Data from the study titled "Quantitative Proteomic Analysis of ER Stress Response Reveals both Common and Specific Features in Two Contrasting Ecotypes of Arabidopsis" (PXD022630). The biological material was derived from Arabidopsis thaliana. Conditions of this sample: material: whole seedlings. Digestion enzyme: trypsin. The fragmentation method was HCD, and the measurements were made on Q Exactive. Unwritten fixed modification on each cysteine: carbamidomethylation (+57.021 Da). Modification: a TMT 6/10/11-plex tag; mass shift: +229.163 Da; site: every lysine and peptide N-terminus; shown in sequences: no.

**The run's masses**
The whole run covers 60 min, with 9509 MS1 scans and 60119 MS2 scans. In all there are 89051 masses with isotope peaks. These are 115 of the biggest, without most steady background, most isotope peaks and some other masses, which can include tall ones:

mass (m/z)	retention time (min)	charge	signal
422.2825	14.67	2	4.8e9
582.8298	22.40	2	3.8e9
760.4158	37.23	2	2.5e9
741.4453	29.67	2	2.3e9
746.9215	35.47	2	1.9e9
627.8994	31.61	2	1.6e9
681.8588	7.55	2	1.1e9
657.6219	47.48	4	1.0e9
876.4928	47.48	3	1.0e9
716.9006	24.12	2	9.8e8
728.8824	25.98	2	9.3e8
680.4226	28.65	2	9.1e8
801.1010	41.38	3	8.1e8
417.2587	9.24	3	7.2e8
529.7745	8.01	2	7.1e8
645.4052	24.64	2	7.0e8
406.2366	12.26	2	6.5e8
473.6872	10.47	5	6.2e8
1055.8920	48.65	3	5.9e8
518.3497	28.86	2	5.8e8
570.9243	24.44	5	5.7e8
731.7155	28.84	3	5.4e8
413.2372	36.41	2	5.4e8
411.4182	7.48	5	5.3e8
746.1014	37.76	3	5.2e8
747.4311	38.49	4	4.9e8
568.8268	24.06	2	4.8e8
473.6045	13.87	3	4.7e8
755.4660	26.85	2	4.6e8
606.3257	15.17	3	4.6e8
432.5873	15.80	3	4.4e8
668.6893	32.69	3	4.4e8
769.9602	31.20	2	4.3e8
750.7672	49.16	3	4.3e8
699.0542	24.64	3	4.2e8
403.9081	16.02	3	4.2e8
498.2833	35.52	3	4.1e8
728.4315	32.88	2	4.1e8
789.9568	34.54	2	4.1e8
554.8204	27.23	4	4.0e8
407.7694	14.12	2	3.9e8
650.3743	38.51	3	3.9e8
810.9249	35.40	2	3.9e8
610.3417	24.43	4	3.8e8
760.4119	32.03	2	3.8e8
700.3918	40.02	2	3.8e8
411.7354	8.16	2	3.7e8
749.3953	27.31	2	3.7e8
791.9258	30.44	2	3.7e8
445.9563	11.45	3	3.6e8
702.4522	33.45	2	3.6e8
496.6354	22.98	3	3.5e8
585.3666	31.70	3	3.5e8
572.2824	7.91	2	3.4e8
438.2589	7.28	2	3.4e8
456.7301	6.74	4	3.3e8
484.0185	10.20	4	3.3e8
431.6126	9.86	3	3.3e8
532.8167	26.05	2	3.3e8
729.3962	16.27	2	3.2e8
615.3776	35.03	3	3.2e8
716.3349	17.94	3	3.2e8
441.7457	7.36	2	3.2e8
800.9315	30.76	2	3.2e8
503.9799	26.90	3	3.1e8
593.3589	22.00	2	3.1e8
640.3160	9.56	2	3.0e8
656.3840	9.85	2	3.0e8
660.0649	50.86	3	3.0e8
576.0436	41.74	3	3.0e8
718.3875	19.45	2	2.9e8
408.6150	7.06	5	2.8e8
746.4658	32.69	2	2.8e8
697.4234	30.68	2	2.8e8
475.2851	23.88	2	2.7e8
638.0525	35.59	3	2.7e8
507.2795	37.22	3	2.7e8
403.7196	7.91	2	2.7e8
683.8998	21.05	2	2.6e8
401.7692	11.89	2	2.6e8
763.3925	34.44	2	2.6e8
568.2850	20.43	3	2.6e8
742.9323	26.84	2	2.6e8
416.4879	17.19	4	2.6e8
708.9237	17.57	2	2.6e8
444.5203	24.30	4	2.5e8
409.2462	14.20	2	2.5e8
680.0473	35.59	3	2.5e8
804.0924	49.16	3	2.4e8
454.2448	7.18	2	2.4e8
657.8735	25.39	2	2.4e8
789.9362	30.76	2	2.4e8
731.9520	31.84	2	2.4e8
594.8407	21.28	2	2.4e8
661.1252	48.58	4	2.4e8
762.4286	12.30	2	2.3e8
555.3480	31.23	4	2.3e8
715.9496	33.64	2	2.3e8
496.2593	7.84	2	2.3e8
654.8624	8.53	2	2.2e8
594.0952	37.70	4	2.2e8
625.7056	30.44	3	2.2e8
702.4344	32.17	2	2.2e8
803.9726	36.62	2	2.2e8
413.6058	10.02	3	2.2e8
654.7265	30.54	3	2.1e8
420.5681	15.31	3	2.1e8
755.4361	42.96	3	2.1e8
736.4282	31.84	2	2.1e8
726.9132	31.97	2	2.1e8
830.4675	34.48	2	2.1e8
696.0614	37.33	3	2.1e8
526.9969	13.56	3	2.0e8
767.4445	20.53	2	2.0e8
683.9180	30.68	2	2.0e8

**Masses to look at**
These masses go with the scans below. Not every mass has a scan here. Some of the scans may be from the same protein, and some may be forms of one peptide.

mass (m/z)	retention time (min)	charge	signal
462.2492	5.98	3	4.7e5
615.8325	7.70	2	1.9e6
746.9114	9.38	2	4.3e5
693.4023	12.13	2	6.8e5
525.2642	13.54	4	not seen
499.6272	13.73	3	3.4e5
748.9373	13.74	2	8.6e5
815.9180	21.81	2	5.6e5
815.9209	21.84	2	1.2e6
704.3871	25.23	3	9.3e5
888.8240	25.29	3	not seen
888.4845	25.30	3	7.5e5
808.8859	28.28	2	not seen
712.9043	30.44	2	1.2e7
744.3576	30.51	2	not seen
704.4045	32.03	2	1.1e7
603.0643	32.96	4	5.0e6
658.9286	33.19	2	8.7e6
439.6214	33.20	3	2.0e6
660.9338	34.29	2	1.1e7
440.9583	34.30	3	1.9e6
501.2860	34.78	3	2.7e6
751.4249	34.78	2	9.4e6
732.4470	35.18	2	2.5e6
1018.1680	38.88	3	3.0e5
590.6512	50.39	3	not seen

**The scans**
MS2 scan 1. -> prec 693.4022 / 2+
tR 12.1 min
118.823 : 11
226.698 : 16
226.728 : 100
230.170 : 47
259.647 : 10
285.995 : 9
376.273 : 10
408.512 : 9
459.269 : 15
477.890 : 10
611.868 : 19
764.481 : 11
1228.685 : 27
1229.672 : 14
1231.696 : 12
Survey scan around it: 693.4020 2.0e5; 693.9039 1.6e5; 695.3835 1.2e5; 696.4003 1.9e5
Explained peaks:
376.273  y1 +K
764.481  y5
459.269  b2 +TQ
230.170  cleaved tag
Potential peptides:
* TQYSTISK (0.90)
From: Pyrophosphate-energized membrane proton pump 2 (AVPL1, Q56ZN6)

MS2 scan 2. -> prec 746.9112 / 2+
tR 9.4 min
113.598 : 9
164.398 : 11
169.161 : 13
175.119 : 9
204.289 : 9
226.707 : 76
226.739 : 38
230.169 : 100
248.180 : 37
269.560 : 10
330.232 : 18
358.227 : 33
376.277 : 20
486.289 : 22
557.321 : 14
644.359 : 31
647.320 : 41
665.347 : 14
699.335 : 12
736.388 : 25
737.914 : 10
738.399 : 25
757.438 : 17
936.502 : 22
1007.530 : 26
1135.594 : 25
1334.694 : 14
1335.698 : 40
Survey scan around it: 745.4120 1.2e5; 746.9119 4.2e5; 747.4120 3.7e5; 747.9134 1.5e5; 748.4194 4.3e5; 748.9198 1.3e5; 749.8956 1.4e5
Explained peaks:
376.277  y1 +K
665.347  y3 +CE
736.388  y4 +A
936.502  y6 +SI
1007.530  y7 +A
1135.594  y8 +Q
358.227  b1 +Q
486.289  b2 +Q
557.321  b3 +A
644.359  b4 +S
757.438  b5 +I
647.320  y3-H2O
330.232  a1
737.914  p-H2O++
738.399  p-NH3++
230.169  cleaved tag
Potential peptides:
* QQASIACEK (0.99)
From: Alpha/beta-Hydrolases superfamily protein (At4g17470, A0A5S9XTF3)

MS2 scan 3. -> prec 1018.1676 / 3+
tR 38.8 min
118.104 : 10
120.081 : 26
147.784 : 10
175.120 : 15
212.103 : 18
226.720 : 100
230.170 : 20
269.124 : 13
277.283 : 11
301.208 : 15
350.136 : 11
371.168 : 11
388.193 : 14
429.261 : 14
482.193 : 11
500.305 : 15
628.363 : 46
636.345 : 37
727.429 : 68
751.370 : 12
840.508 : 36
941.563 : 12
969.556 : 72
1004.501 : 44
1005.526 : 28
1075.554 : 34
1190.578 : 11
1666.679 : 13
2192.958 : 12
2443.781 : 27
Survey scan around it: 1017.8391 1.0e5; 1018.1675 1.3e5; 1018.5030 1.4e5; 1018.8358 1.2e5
Explained peaks:
175.120  y1 +R
636.345  y5
751.370  y6 +D
1004.501  y9 +PGV
1075.554  y10 +A
1190.578  y11 +D
301.208  b1 +A
429.261  b2 +Q
500.305  b3 +A
628.363  b4 +Q
727.429  b5 +V
840.508  b6 +L
969.556  b7 +E
941.563  a7
212.103  int PN
269.124  int PNG
350.136  int SFD
120.081  imm F
230.170  cleaved tag
Potential peptides:
* AQAQVLEPNGFSFDGADAPGVDYALNR via the M+1 peak (0.90)
* AQAQVLEPN[Deamidated]GFSFDGADAPGVDYALNR (0.10)
Either deamidation, or the instrument picked a heavier isotope.
From: Starch synthase 3, chloroplastic/amyloplastic (SS3, F4IAG2)

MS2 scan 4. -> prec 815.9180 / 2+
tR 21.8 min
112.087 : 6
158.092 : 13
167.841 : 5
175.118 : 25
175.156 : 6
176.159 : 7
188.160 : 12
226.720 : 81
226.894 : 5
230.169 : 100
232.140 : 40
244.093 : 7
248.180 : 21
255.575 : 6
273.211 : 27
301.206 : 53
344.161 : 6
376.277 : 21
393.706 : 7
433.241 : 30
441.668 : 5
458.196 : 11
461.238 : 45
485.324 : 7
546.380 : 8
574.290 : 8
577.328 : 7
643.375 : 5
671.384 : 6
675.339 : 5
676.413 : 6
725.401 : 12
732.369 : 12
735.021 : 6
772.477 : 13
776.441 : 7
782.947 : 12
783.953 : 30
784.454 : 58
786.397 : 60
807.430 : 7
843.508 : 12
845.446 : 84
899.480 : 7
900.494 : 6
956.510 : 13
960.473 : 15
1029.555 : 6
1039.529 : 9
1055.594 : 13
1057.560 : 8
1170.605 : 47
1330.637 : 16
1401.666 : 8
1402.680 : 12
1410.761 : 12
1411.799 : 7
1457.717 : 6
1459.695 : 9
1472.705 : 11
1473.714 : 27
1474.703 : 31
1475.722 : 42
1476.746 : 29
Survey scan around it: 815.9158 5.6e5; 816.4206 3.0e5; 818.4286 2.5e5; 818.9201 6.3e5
Explained peaks:
175.118  y1 +R
232.140  y2 +G
574.290  y5 +VNE
675.339  y6 +T
732.369  y7 +G
845.446  y8 +L
960.473  y9 +D
1170.605  y11 +PL
1330.637  y12 +C
301.206  b1 +A
461.238  b2 +C
671.384  b4 +PL
786.397  b5 +D
899.480  b6 +L
956.510  b7 +G
1057.560  b8 +T
158.092  y1-NH3
344.161  y3-NH3
458.196  y4-NH3
1039.529  b8-H2O
273.211  a1
433.241  a2
643.375  a4
1029.555  a8
244.093  int NE
112.087  imm R-NH3
230.169  cleaved tag
900.494  b6 13C
Potential peptides:
* ACPLDLGTVNEGR (0.99)
From: Chlorophyllide a oxygenase, chloroplastic (CAO, Q9MBA1)

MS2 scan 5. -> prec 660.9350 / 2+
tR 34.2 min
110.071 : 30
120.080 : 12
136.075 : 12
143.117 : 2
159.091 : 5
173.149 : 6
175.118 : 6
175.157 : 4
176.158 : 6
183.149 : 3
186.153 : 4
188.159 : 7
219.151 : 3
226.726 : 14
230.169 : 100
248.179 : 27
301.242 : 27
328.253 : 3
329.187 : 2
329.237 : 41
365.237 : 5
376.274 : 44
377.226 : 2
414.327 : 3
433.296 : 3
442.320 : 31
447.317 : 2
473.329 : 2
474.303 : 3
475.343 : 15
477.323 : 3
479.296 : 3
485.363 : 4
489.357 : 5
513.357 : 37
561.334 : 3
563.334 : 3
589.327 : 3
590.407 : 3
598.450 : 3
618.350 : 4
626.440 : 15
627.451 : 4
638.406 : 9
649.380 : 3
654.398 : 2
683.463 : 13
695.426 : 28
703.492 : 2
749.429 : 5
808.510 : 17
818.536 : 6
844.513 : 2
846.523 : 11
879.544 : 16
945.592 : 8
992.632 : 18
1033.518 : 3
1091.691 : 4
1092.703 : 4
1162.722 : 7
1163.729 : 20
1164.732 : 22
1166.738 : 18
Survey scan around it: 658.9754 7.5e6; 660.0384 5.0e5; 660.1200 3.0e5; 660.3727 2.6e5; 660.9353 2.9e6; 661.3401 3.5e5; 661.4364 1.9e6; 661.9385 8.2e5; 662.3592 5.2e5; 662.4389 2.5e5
Explained peaks:
376.274  y1 +K
475.343  y2 +V
638.406  y3 +Y
695.426  y4 +G
808.510  y5 +L
879.544  y6 +A
992.632  y7 +L
329.237  b1 +V
442.320  b2 +L
513.357  b3 +A
626.440  b4 +L
683.463  b5 +G
846.523  b6 +Y
945.592  b7 +V
301.242  a1
414.327  a2
485.363  a3
598.450  a4
818.536  a6
136.075  imm Y
230.169  cleaved tag
627.451  b4 13C
Potential peptides:
* VLALGYVK (0.99)
From: Gamma-glutamyl peptidase 1 (GGP1, Q9M0A7)

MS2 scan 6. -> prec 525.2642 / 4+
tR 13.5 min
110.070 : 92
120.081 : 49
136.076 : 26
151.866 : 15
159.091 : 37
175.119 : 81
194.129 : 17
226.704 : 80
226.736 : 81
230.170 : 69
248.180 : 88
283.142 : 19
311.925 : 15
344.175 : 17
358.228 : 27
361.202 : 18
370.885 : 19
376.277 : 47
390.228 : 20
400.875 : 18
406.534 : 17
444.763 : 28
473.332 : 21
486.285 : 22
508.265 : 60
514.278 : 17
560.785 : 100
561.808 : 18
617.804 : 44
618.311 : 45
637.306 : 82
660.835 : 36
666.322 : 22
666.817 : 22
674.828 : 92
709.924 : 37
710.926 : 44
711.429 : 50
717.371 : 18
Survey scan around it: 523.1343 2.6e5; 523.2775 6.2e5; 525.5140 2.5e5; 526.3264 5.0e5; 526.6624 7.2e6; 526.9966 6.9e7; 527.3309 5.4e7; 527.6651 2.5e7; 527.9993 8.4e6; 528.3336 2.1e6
Explained peaks:
175.119  y1 +R
361.202  y2 +W
508.265  y3 +F
637.306  y4 +E
358.228  b1 +Q
486.285  b2 +Q
390.228  b4++ +HR
560.785  b7++ +PED
617.804  b8++ +N
674.828  b9++ +N
344.175  y2-NH3
666.322  b9-NH3++
110.070  imm H
120.081  imm F
159.091  imm W
230.170  cleaved tag
618.311  b8++ 13C
666.817  b9-NH3++ 13C
Potential peptides:
* QQHRPEDNNIEFWR (0.99)
From: Transcriptional corepressor SEUSS (SEU, Q8W234)

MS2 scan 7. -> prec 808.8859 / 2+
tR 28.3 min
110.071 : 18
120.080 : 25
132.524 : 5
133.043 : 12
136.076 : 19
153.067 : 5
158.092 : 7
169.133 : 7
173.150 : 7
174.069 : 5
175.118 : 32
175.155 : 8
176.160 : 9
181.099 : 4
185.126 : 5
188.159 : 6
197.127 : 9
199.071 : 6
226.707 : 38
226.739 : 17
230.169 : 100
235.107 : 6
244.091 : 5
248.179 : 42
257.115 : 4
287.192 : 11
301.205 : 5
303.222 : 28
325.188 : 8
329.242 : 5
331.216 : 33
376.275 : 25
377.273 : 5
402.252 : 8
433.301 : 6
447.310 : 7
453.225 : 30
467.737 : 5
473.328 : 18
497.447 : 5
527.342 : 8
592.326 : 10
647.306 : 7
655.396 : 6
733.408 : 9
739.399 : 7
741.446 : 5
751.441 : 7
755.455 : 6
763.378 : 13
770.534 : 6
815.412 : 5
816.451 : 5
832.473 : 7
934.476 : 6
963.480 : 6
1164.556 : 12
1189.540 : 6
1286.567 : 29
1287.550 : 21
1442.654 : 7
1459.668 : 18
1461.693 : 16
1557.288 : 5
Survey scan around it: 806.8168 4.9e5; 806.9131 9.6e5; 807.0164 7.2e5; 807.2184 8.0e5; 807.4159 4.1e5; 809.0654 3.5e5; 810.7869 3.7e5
Explained peaks:
175.118  y1 +R
453.225  y3 +FM
1286.567  y10
331.216  b1 +T
527.342  b3 +PV
655.396  b4 +Q
815.412  b5 +C
1164.556  b8 +YAD
1442.654  b10 +FM
158.092  y1-NH3
303.222  a1
325.188  int PVQ
120.080  imm F
133.043  imm C(cam)
136.076  imm Y
230.169  cleaved tag
1287.550  y10 13C
Potential peptides:
* TPVQCYADFMR (0.99)
From: Beta-amylase 1, chloroplastic (BAM1, Q9LIR6)

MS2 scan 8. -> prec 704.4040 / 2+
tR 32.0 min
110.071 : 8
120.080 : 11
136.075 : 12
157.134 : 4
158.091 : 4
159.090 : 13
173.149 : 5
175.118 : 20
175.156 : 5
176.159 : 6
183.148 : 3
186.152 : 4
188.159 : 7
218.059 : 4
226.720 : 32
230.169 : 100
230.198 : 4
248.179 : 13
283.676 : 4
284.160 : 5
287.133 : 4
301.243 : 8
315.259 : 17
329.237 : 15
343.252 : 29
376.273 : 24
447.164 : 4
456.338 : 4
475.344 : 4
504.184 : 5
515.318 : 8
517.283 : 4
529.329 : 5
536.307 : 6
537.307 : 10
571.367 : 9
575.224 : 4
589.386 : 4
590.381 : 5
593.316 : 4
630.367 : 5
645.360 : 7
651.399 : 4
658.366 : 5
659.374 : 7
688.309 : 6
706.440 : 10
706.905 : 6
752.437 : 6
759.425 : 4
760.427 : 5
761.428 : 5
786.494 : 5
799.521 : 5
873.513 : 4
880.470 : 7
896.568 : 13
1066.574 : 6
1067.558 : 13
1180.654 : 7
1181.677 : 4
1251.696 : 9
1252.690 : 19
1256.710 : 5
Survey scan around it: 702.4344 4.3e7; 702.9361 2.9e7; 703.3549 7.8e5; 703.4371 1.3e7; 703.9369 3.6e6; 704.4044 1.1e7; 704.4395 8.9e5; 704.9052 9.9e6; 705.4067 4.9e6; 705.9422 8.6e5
Explained peaks:
376.273  y1 +K
536.307  y2 +C
343.252  b1 +L
529.329  b2 +W
658.366  b3 +E
759.425  b4 +T
315.259  a1
630.367  a3
159.090  imm W
230.169  cleaved tag
Potential peptides:
* LWETICK (0.99)
From: Gamma-glutamyl peptidase 1 (GGP1, Q9M0A7)

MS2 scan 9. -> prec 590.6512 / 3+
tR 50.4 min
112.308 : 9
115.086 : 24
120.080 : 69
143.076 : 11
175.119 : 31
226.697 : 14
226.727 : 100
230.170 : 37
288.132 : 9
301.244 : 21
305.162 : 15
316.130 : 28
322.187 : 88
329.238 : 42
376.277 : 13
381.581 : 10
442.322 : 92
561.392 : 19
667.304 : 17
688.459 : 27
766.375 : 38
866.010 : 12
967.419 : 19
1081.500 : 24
Explained peaks: none
Potential peptides: no reliable match

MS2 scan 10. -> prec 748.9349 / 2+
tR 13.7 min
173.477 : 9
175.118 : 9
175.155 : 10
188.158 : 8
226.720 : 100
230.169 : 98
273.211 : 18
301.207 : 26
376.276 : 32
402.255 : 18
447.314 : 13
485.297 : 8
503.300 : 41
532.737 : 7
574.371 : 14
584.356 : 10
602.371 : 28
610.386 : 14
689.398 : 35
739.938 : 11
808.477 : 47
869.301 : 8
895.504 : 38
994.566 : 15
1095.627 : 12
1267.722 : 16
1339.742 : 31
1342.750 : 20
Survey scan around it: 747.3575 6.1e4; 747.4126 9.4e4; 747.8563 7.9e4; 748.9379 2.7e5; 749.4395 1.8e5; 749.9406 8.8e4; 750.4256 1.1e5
Explained peaks:
376.276  y1 +K
447.314  y2 +A
610.386  y3 +Y
808.477  y5 +PT
895.504  y6 +S
994.566  y7 +V
1095.627  y8 +T
301.207  b1 +A
402.255  b2 +T
503.300  b3 +T
602.371  b4 +V
689.398  b5 +S
485.297  b3-H2O
584.356  b4-H2O
273.211  a1
574.371  a4
739.938  p-H2O++
230.169  cleaved tag
Potential peptides:
* ATTVSPTYAK (0.99)
From: Starch synthase 3, chloroplastic/amyloplastic (SS3, F4IAG2)

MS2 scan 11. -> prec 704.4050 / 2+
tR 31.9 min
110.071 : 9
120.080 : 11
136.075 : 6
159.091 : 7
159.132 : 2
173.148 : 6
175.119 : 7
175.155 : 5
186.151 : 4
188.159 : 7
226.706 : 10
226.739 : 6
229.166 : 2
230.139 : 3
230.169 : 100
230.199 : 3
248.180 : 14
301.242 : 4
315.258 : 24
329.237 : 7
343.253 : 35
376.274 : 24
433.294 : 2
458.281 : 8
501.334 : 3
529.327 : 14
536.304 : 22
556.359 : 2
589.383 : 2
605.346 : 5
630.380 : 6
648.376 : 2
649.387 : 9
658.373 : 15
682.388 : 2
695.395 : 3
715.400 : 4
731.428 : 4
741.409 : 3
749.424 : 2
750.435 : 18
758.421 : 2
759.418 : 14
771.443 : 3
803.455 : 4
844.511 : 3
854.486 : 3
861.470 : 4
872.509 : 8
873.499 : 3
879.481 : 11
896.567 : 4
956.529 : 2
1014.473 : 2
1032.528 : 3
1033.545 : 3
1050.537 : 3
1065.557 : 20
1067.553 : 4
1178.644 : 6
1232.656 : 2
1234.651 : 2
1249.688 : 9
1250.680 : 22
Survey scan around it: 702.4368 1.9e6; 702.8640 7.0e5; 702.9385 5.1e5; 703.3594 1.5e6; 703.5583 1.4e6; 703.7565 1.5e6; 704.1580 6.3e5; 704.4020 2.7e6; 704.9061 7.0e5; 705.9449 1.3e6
Same precursor as scan 8 and at about the same time. Recurring here: scan 8's b1, b2, b3, b4, y1 and y2.
Explained peaks:
376.274  y1 +K
536.304  y2 +C
649.387  y3 +I
750.435  y4 +T
879.481  y5 +E
1065.557  y6 +W
343.253  b1 +L
529.327  b2 +W
658.373  b3 +E
759.418  b4 +T
872.509  b5 +I
1032.528  b6 +C
861.470  y5-H2O
741.409  b4-H2O
854.486  b5-H2O
315.258  a1
501.334  a2
630.380  a3
731.428  a4
844.511  a5
695.395  p-H2O++
159.091  imm W
230.169  cleaved tag
873.499  b5 13C
1033.545  b6 13C
Potential peptides:
* LWETICK (0.99)
From: Gamma-glutamyl peptidase 1 (GGP1, Q9M0A7)

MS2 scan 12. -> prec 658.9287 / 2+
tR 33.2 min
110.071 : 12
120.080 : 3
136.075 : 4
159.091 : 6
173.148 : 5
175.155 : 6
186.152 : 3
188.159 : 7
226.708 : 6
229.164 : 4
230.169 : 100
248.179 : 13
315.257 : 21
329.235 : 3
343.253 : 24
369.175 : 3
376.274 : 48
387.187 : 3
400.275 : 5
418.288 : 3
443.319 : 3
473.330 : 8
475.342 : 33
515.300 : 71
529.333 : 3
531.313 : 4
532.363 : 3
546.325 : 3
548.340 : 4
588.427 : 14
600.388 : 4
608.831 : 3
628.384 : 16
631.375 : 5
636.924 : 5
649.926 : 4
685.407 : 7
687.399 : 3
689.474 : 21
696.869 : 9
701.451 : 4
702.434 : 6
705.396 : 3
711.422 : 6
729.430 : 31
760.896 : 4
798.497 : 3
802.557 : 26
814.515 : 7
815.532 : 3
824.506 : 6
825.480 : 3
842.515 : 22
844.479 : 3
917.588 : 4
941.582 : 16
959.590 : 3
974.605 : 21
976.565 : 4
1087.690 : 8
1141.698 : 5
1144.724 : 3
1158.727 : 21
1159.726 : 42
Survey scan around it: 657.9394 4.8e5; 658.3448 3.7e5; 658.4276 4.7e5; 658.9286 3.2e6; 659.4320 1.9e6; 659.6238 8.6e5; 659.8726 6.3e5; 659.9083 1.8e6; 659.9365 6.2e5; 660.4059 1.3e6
Explained peaks:
376.274  y1 +K
475.342  y2 +V
588.427  y3 +I
689.474  y4 +T
802.557  y5 +I
917.588  y6 +D
974.605  y7 +G
343.253  b1 +L
400.275  b2 +G
515.300  b3 +D
628.384  b4 +I
729.430  b5 +T
842.515  b6 +I
941.582  b7 +V
711.422  b5-H2O
824.506  b6-H2O
315.257  a1
600.388  a4
814.515  a6
649.926  p-H2O++
387.187  int GDIT
230.169  cleaved tag
815.532  a6 13C
Potential peptides:
* LGDITIVK (0.99)
From: Gamma-glutamyl peptidase 1 (GGP1, Q9M0A7)

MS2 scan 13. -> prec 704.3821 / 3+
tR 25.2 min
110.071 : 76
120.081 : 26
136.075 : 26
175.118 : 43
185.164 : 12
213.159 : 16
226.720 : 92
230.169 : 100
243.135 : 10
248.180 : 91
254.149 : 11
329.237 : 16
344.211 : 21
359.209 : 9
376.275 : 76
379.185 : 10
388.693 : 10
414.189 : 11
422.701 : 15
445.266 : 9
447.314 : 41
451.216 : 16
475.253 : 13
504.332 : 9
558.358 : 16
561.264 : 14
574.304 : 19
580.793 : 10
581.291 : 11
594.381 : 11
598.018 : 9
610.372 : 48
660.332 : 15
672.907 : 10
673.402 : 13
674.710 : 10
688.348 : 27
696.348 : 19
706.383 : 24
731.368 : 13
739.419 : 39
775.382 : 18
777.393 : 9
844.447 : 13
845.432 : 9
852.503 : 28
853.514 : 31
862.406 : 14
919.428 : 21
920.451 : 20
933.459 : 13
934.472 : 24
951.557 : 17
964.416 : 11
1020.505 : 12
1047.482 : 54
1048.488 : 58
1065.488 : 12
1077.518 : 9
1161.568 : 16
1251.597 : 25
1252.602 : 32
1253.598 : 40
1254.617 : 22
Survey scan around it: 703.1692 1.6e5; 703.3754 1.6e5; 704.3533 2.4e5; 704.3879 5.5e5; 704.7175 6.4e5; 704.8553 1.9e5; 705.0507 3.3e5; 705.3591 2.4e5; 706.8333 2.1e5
Explained peaks:
376.275  y1 +K
447.314  y2 +A
610.372  y3 +Y
739.419  y4 +E
852.503  y5 +L
951.557  y6 +V
359.209  b1 +E
574.304  b3 +SQ
688.348  b4 +N
775.382  b5 +S
862.406  b6 +S
919.428  b7 +G
1047.482  b8 +Q
136.075  imm Y
230.169  cleaved tag
1048.488  b8 13C
Potential peptides:
* ESQNSSGQIVLEYAK (0.99)
From: Transcriptional corepressor SEUSS (SEU, Q8W234)

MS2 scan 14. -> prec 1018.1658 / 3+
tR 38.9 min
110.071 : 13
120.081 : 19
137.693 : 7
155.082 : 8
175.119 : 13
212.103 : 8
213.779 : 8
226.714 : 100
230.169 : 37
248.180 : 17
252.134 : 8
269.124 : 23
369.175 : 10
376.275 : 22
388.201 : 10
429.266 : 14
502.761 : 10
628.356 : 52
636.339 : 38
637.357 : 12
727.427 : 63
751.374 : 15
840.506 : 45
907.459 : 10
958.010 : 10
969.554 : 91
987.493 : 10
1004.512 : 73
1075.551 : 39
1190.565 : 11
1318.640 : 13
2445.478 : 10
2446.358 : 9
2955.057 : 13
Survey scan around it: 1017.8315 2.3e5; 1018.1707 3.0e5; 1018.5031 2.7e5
Explained peaks:
175.119  y1 +R
636.339  y5
751.374  y6 +D
907.459  y8 +GV
1004.512  y9 +P
502.761  y9++
1075.551  y10 +A
1190.565  y11 +D
1318.640  y13 +GA
429.266  b2 +AQ
628.356  b4 +AQ
727.427  b5 +V
840.506  b6 +L
969.554  b7 +E
987.493  y9-NH3
155.082  int PG
212.103  int PN
269.124  int PNG
369.175  int PGVD
120.081  imm F
230.169  cleaved tag
Potential peptides:
* AQAQVLEPNGFSFDGADAPGVDYALNR via the M+1 peak (0.50)
* AQAQVLEPN[Deamidated]GFSFDGADAPGVDYALNR (0.45)
Either deamidation, or the instrument picked a heavier isotope.
From: Starch synthase 3, chloroplastic/amyloplastic (SS3, F4IAG2)

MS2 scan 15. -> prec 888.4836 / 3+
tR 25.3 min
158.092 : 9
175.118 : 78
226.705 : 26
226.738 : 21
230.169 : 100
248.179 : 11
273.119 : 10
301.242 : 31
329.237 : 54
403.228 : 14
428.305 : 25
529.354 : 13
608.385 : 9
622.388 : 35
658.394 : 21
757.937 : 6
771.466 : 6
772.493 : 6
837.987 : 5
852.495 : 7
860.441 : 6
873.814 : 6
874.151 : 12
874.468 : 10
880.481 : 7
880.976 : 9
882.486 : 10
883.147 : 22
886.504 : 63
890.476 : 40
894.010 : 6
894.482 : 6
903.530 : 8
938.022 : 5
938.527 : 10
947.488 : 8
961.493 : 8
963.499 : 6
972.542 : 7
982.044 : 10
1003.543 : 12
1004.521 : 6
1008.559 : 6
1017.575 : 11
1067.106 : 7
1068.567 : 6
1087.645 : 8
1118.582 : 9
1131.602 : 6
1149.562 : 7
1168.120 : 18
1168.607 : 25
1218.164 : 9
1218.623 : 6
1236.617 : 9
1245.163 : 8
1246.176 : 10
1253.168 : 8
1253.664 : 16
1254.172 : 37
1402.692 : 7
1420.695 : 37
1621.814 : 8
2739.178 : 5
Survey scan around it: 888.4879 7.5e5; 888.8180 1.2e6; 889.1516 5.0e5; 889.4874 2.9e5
Explained peaks:
175.118  y1 +R
403.228  y3 +LD
860.441  y8
961.493  y9 +T
1149.562  y11 +ST
1236.617  y12 +S
1420.695  y14 +PS
1003.543  y17++ +LDK
1118.582  y19++ +TE
1168.120  y20++ +V
329.237  b1 +V
428.305  b2 +V
529.354  b3 +T
658.394  b4 +E
771.466  b5 +L
886.504  b6 +D
622.388  b7++ +K
757.937  b10++ +PSS
938.022  b14++
1245.163  b20++
158.092  y1-NH3
273.119  y2-NH3
1402.692  y14-H2O
880.481  y15-H2O++
880.976  y15-NH3++
894.010  b13-NH3++
972.542  b15-H2O++
1008.559  b16-NH3++
301.242  a1
882.486  p-H2O+++
230.169  cleaved tag
938.527  b14++ 13C
1168.607  y20++ 13C
Potential peptides:
* VVTELDKPSSSTTASAVELDR (0.99)
From: Chlorophyllide a oxygenase, chloroplastic (CAO, Q9MBA1)

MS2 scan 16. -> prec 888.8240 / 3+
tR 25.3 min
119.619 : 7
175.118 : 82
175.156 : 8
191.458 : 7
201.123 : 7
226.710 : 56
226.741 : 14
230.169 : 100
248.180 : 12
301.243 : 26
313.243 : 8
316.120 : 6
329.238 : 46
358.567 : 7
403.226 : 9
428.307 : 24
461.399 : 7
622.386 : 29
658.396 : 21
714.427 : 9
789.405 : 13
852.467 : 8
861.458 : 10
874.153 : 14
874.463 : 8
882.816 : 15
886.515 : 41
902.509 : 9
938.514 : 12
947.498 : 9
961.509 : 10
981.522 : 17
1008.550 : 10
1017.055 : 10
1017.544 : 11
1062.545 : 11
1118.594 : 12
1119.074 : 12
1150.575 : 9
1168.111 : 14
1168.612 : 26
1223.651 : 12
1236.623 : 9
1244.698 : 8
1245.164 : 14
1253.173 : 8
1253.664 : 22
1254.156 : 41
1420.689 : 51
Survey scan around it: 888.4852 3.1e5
Explained peaks:
175.118  y1 +R
403.226  y3 +LD
789.405  y7
961.509  y9 +TA
1062.545  y10 +T
1236.623  y12 +SS
1420.689  y14 +PS
1118.594  y19++
1168.111  y20++ +V
329.238  b1 +V
428.307  b2 +V
658.396  b4 +TE
886.515  b6 +LD
622.386  b7++ +K
714.427  b9++ +PS
902.509  b13++
981.522  b15++ +AS
1017.055  b16++ +A
1245.164  b20++
1008.550  b16-NH3++
301.243  a1
882.816  p-NH3+++
201.123  int VT
230.169  cleaved tag
1017.544  b16++ 13C
1168.612  y20++ 13C
Potential peptides:
* VVTELDKPSSSTTASAVELDR via the M+1 peak (0.90)
From: Chlorophyllide a oxygenase, chloroplastic (CAO, Q9MBA1)

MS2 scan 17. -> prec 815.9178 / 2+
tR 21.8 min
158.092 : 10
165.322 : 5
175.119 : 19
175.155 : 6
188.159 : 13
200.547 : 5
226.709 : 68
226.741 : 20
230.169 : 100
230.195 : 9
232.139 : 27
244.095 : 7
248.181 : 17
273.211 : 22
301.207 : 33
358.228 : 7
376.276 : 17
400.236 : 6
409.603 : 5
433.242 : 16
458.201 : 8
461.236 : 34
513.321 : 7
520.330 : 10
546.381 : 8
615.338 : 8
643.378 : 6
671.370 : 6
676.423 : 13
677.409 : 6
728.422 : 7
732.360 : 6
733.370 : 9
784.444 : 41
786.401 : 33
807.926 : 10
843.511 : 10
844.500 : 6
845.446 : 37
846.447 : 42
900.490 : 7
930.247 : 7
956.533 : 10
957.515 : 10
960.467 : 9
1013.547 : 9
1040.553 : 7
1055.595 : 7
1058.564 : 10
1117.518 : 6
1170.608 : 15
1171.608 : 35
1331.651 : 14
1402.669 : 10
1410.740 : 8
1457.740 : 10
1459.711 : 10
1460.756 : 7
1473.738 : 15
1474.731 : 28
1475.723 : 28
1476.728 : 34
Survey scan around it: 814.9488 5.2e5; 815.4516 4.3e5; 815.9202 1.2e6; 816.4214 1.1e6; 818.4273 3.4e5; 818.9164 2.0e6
Same precursor as scan 4 and at about the same time. Shared peaks include scan 4's b4, b5, y1, y2, y7, y8, y9 and y11.
Explained peaks:
175.119  y1 +R
232.139  y2 +G
732.360  y7
845.446  y8 +L
960.467  y9 +D
1170.608  y11 +PL
301.207  b1 +A
461.236  b2 +C
671.370  b4 +PL
786.401  b5 +D
158.092  y1-NH3
458.201  y4-NH3
273.211  a1
433.242  a2
643.378  a4
230.169  cleaved tag
Potential peptides:
* ACPLDLGTVNEGR (0.99)
From: Chlorophyllide a oxygenase, chloroplastic (CAO, Q9MBA1)
Likely co-fragmented peptide: QEQLLDGVSGK (2+, m/z 816.47): y1 376.276, y3 520.330, y5 676.423, b4 728.422, b6 956.533, b7 1013.547

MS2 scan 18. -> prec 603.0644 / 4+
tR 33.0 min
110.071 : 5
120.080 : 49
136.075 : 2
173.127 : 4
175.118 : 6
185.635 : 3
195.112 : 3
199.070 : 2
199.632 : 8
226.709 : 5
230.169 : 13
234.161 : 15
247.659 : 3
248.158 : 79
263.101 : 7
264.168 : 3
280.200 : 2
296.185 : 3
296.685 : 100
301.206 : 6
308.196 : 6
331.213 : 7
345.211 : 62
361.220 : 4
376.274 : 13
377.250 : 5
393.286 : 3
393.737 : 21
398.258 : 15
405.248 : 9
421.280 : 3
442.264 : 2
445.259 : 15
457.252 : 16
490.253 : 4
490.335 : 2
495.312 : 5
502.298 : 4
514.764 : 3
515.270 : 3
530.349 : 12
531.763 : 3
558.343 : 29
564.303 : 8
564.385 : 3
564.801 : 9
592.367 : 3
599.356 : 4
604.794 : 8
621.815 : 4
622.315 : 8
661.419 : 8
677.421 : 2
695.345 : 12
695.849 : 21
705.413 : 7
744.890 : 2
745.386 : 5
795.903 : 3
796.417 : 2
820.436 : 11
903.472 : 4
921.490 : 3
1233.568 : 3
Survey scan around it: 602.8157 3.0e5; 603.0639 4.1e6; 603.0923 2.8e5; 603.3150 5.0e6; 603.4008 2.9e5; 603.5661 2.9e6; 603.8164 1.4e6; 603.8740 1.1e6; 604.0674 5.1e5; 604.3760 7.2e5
Explained peaks:
175.118  y1 +R
661.419  y3 +KE
457.252  y5++ +HD
514.764  y6++ +D
564.303  y7++ +V
621.815  y8++ +D
695.345  y9++ +F
744.890  y10++ +V
331.213  b1 +T
445.259  b3 +GG
558.343  b4 +L
705.413  b5 +F
820.436  b6 +D
921.490  b7 +T
903.472  b7-H2O
530.349  a4
677.421  a5
110.071  imm H
120.080  imm F
230.169  cleaved tag
515.270  y6++ 13C
564.801  y7++ 13C
Potential peptides:
* TGGLFDTVFDVDHDKER (0.99)
From: Starch synthase 3, chloroplastic/amyloplastic (SS3, F4IAG2)

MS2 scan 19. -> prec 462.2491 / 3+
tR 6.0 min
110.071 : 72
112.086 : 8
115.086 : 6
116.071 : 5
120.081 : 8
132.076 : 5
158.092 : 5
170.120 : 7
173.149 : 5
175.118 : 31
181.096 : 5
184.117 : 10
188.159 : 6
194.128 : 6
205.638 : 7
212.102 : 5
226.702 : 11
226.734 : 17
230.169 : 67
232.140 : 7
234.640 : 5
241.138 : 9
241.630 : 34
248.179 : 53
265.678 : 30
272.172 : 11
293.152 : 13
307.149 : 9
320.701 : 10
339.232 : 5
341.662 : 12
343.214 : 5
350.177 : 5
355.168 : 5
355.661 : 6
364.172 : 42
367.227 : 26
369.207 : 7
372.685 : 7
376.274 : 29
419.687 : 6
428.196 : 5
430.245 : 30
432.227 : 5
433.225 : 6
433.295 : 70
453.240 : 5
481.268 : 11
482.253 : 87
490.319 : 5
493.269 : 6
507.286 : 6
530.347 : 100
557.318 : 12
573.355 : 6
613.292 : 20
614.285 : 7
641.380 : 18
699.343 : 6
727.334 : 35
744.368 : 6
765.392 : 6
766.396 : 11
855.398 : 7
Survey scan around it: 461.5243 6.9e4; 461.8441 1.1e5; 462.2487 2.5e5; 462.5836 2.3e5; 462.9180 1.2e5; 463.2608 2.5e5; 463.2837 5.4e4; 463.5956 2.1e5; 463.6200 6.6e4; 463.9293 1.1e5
Explained peaks:
376.274  y1 +K
433.295  y2 +G
530.347  y3 +P
265.678  y3++
367.227  b1 +H
184.117  b1++
482.253  b2 +N[Deamidated]
241.630  b2++
613.292  b3 +M
307.149  b3++
727.334  b4 +N
364.172  b4++
855.398  b5 +Q
428.196  b5++
641.380  y4-NH3
355.168  b4-H2O++
355.661  b4-NH3++
419.687  b5-NH3++
339.232  a1
699.343  a4
110.071  imm H
230.169  cleaved tag
614.285  b3 13C
Potential peptides:
* HN[Deamidated]MNQPGK (0.99)
From: Probable cinnamyl alcohol dehydrogenase 1 (CAD1, Q9CAI3)

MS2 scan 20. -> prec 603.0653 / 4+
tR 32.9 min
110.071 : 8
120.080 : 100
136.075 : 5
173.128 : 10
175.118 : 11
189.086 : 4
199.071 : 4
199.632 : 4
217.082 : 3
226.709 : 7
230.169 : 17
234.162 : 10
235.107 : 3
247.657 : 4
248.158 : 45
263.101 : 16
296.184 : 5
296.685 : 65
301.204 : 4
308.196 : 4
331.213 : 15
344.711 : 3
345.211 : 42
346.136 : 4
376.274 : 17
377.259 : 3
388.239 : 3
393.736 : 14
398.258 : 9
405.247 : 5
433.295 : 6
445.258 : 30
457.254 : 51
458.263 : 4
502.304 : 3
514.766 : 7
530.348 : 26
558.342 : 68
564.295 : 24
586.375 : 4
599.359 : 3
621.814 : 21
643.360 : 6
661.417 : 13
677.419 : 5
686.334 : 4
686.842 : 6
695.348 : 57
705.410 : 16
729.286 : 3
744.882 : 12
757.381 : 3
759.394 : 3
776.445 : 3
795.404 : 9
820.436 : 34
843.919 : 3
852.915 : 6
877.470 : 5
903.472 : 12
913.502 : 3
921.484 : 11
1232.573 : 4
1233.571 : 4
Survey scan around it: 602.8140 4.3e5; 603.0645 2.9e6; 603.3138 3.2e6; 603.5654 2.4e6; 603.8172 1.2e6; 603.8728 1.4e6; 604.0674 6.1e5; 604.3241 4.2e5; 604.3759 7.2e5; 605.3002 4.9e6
The same precursor as scan 18 and at about the same time. Recurring here: that scan's b7, y1, y3, y5++, y6++, y8++, y9++ and y10++.
Explained peaks:
175.118  y1 +R
661.417  y3 +KE
776.445  y4 +D
913.502  y5 +H
457.254  y5++
514.766  y6++ +D
621.814  y8++ +DV
695.348  y9++ +F
744.882  y10++ +V
795.404  y11++ +T
852.915  y12++ +D
331.213  b1 +T
388.239  b2 +G
445.258  b3 +G
558.342  b4 +L
705.410  b5 +F
820.436  b6 +D
921.484  b7 +T
843.919  y12-H2O++
903.472  b7-H2O
530.348  a4
677.419  a5
189.086  int DT-CO
199.071  int DT-H2O
217.082  int DT
235.107  int FD-CO
263.101  int FD
110.071  imm H
120.080  imm F
230.169  cleaved tag
Potential peptides:
* TGGLFDTVFDVDHDKER (0.99)
From: Starch synthase 3, chloroplastic/amyloplastic (SS3, F4IAG2)

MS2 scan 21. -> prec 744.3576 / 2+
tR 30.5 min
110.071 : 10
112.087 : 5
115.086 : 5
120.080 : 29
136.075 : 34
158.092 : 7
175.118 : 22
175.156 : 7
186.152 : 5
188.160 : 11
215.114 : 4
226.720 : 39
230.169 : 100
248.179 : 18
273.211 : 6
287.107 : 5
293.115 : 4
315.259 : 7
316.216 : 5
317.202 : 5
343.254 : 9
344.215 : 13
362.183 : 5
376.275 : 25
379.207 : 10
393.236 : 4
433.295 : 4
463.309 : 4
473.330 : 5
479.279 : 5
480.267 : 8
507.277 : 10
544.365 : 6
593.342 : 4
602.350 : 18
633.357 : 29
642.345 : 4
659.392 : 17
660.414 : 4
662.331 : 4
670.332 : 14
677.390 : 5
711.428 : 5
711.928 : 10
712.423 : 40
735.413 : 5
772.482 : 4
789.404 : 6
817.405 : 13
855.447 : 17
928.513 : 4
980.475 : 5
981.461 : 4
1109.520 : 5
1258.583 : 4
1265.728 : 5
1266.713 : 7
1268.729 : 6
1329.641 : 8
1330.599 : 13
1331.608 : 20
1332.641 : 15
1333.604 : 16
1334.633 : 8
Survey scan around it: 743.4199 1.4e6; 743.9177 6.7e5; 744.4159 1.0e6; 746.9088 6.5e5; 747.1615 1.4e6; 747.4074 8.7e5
Explained peaks:
175.118  y1 +R
379.207  y3 +FG
981.461  y7
344.215  b1 +N
507.277  b2 +Y
670.332  b3 +Y
817.405  b4 +F
980.475  b5 +Y
1109.520  b6 +E
158.092  y1-NH3
215.114  y2-NH3
362.183  y3-NH3
316.216  a1
479.279  a2
642.345  a3
789.404  a4
112.087  imm R-NH3
120.080  imm F
136.075  imm Y
230.169  cleaved tag
Potential peptides:
* NYYFYEFGR (0.99)
From: Tagatose-6-phosphate ketose/aldose isomerase, putative (Mog1/PsbP/DUF1795-like photosystem II reaction center PsbP family protein) (At5g27390, A0A1P8BEU1)

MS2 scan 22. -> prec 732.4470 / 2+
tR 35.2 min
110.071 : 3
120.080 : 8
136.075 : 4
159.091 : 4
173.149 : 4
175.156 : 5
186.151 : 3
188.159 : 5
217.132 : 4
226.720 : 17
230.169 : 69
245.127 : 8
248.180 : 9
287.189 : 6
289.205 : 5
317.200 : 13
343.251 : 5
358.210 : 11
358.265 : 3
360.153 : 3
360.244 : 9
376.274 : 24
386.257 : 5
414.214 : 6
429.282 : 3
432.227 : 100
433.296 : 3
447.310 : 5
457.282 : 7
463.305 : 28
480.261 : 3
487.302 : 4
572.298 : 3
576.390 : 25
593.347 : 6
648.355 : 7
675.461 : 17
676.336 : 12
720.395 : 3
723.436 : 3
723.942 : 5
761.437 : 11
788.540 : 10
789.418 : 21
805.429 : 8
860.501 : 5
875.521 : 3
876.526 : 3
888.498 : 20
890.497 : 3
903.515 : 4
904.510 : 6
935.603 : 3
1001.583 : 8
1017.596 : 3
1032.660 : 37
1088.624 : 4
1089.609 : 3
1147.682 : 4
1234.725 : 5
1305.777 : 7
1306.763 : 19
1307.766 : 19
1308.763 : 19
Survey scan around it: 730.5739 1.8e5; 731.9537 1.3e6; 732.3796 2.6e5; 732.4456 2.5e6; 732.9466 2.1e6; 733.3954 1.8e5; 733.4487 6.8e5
Explained peaks:
376.274  y1 +K
463.305  y2 +S
576.390  y3 +I
675.461  y4 +V
788.540  y5 +L
935.603  y6 +F
1032.660  y7 +P
1147.682  y8 +D
317.200  b1 +S
432.227  b2 +D
888.498  b6
1001.583  b7 +I
1088.624  b8 +S
358.265  y1-H2O
386.257  y5-NH3++
414.214  b2-H2O
289.205  a1
860.501  a6
723.436  p-H2O++
217.132  int PF-CO
245.127  int PF
358.210  int PFL
360.153  int DPF
457.282  int PFLV
120.080  imm F
230.169  cleaved tag
723.942  p-H2O++ 13C
Potential peptides:
* SDPFLVISK (0.99)
From: Protein BONZAI 2 (BON2, Q5S1W2)

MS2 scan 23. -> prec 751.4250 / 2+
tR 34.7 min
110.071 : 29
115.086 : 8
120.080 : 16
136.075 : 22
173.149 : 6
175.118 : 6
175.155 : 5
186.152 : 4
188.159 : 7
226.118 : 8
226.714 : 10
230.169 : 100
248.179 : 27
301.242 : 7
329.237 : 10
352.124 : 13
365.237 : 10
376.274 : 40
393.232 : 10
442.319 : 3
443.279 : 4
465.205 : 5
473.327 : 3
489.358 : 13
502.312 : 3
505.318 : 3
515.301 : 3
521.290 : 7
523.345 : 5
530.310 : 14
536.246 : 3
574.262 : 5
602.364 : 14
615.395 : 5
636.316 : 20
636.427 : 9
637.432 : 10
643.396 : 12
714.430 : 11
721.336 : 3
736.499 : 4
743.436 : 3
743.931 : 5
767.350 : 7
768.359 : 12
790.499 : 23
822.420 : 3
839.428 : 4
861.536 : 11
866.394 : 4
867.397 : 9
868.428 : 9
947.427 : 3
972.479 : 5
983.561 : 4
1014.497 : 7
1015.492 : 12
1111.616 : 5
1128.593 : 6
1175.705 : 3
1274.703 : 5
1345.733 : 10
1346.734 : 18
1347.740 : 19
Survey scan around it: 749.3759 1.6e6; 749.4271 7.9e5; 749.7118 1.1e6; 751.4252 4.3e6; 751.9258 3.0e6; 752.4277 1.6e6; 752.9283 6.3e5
Explained peaks:
376.274  y1 +K
489.358  y2 +L
636.427  y3 +F
393.232  b1 +Y
521.290  b2 +Q
636.316  b3 +D
767.350  b4 +M
365.237  a1
120.080  imm F
136.075  imm Y
230.169  cleaved tag
Potential peptides:
* YQDMVFLK (0.99)
From: Thioredoxin domain-containing protein (C24_LOCUS22308, A0A5S9Y4N2)

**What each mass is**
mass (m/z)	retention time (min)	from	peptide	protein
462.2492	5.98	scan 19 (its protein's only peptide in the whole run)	HN[Deamidated]MNQPGK	CAD1 (rests on one peptide)
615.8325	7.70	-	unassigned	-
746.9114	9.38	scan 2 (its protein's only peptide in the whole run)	QQASIACEK	Alpha/beta-Hydrolases superfamily protein (A0A5S9XTF3) (rests on one peptide)
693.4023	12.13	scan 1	TQYSTISK	AVPL1
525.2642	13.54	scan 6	QQHRPEDNNIEFWR	SEU
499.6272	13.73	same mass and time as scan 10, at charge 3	ATTVSPTYAK	SS3
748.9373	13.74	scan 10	ATTVSPTYAK	SS3
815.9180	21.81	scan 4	ACPLDLGTVNEGR	CAO
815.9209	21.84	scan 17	ACPLDLGTVNEGR	CAO
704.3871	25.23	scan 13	ESQNSSGQIVLEYAK	SEU
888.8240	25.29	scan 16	VVTELDKPSSSTTASAVELDR via the M+1 peak	CAO
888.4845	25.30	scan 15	VVTELDKPSSSTTASAVELDR	CAO
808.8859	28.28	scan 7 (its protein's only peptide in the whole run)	TPVQCYADFMR	BAM1 (rests on one peptide)
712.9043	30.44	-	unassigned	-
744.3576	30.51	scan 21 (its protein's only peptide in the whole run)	NYYFYEFGR	Tagatose-6-phosphate ketose/aldose isomerase, putative (Mog1/PsbP/DUF1795-like photosystem II reaction center PsbP family protein) (A0A1P8BEU1) (rests on one peptide)
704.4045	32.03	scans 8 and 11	LWETICK	GGP1
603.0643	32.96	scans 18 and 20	TGGLFDTVFDVDHDKER	SS3
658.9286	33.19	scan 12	LGDITIVK	GGP1
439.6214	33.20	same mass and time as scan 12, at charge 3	LGDITIVK	GGP1
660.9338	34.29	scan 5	VLALGYVK	GGP1
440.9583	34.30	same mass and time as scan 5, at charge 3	VLALGYVK	GGP1
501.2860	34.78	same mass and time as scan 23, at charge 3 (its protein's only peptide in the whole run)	YQDMVFLK	Thioredoxin domain-containing protein (A0A5S9Y4N2) (rests on one peptide)
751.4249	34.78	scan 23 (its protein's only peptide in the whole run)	YQDMVFLK	Thioredoxin domain-containing protein (A0A5S9Y4N2) (rests on one peptide)
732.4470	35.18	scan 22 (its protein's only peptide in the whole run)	SDPFLVISK	BON2 (rests on one peptide)
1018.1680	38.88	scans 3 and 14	AQAQVLEPNGFSFDGADAPGVDYALNR via the M+1 peak	SS3
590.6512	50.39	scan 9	unassigned	-

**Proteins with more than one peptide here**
- Scans 3, 10, 14, 18 and 20: 3 peptides of Starch synthase 3, chloroplastic/amyloplastic (SS3, F4IAG2). These scans cover residues 771-780 and 957-1000 of its 1042 residues.
- Scans 4, 15, 16 and 17: 2 peptides of Chlorophyllide a oxygenase, chloroplastic (CAO, Q9MBA1). These scans cover residues 174-194 and 266-278 of its 536 residues.
- Scans 5, 8, 11 and 12: 3 peptides of Gamma-glutamyl peptidase 1 (GGP1, Q9M0A7). These scans cover residues 125-132, 207-214 and 234-240 of its 250 residues.
- Scans 6 and 13: 2 peptides of Transcriptional corepressor SEUSS (SEU, Q8W234). These scans cover residues 317-330 and 409-423 of its 877 residues.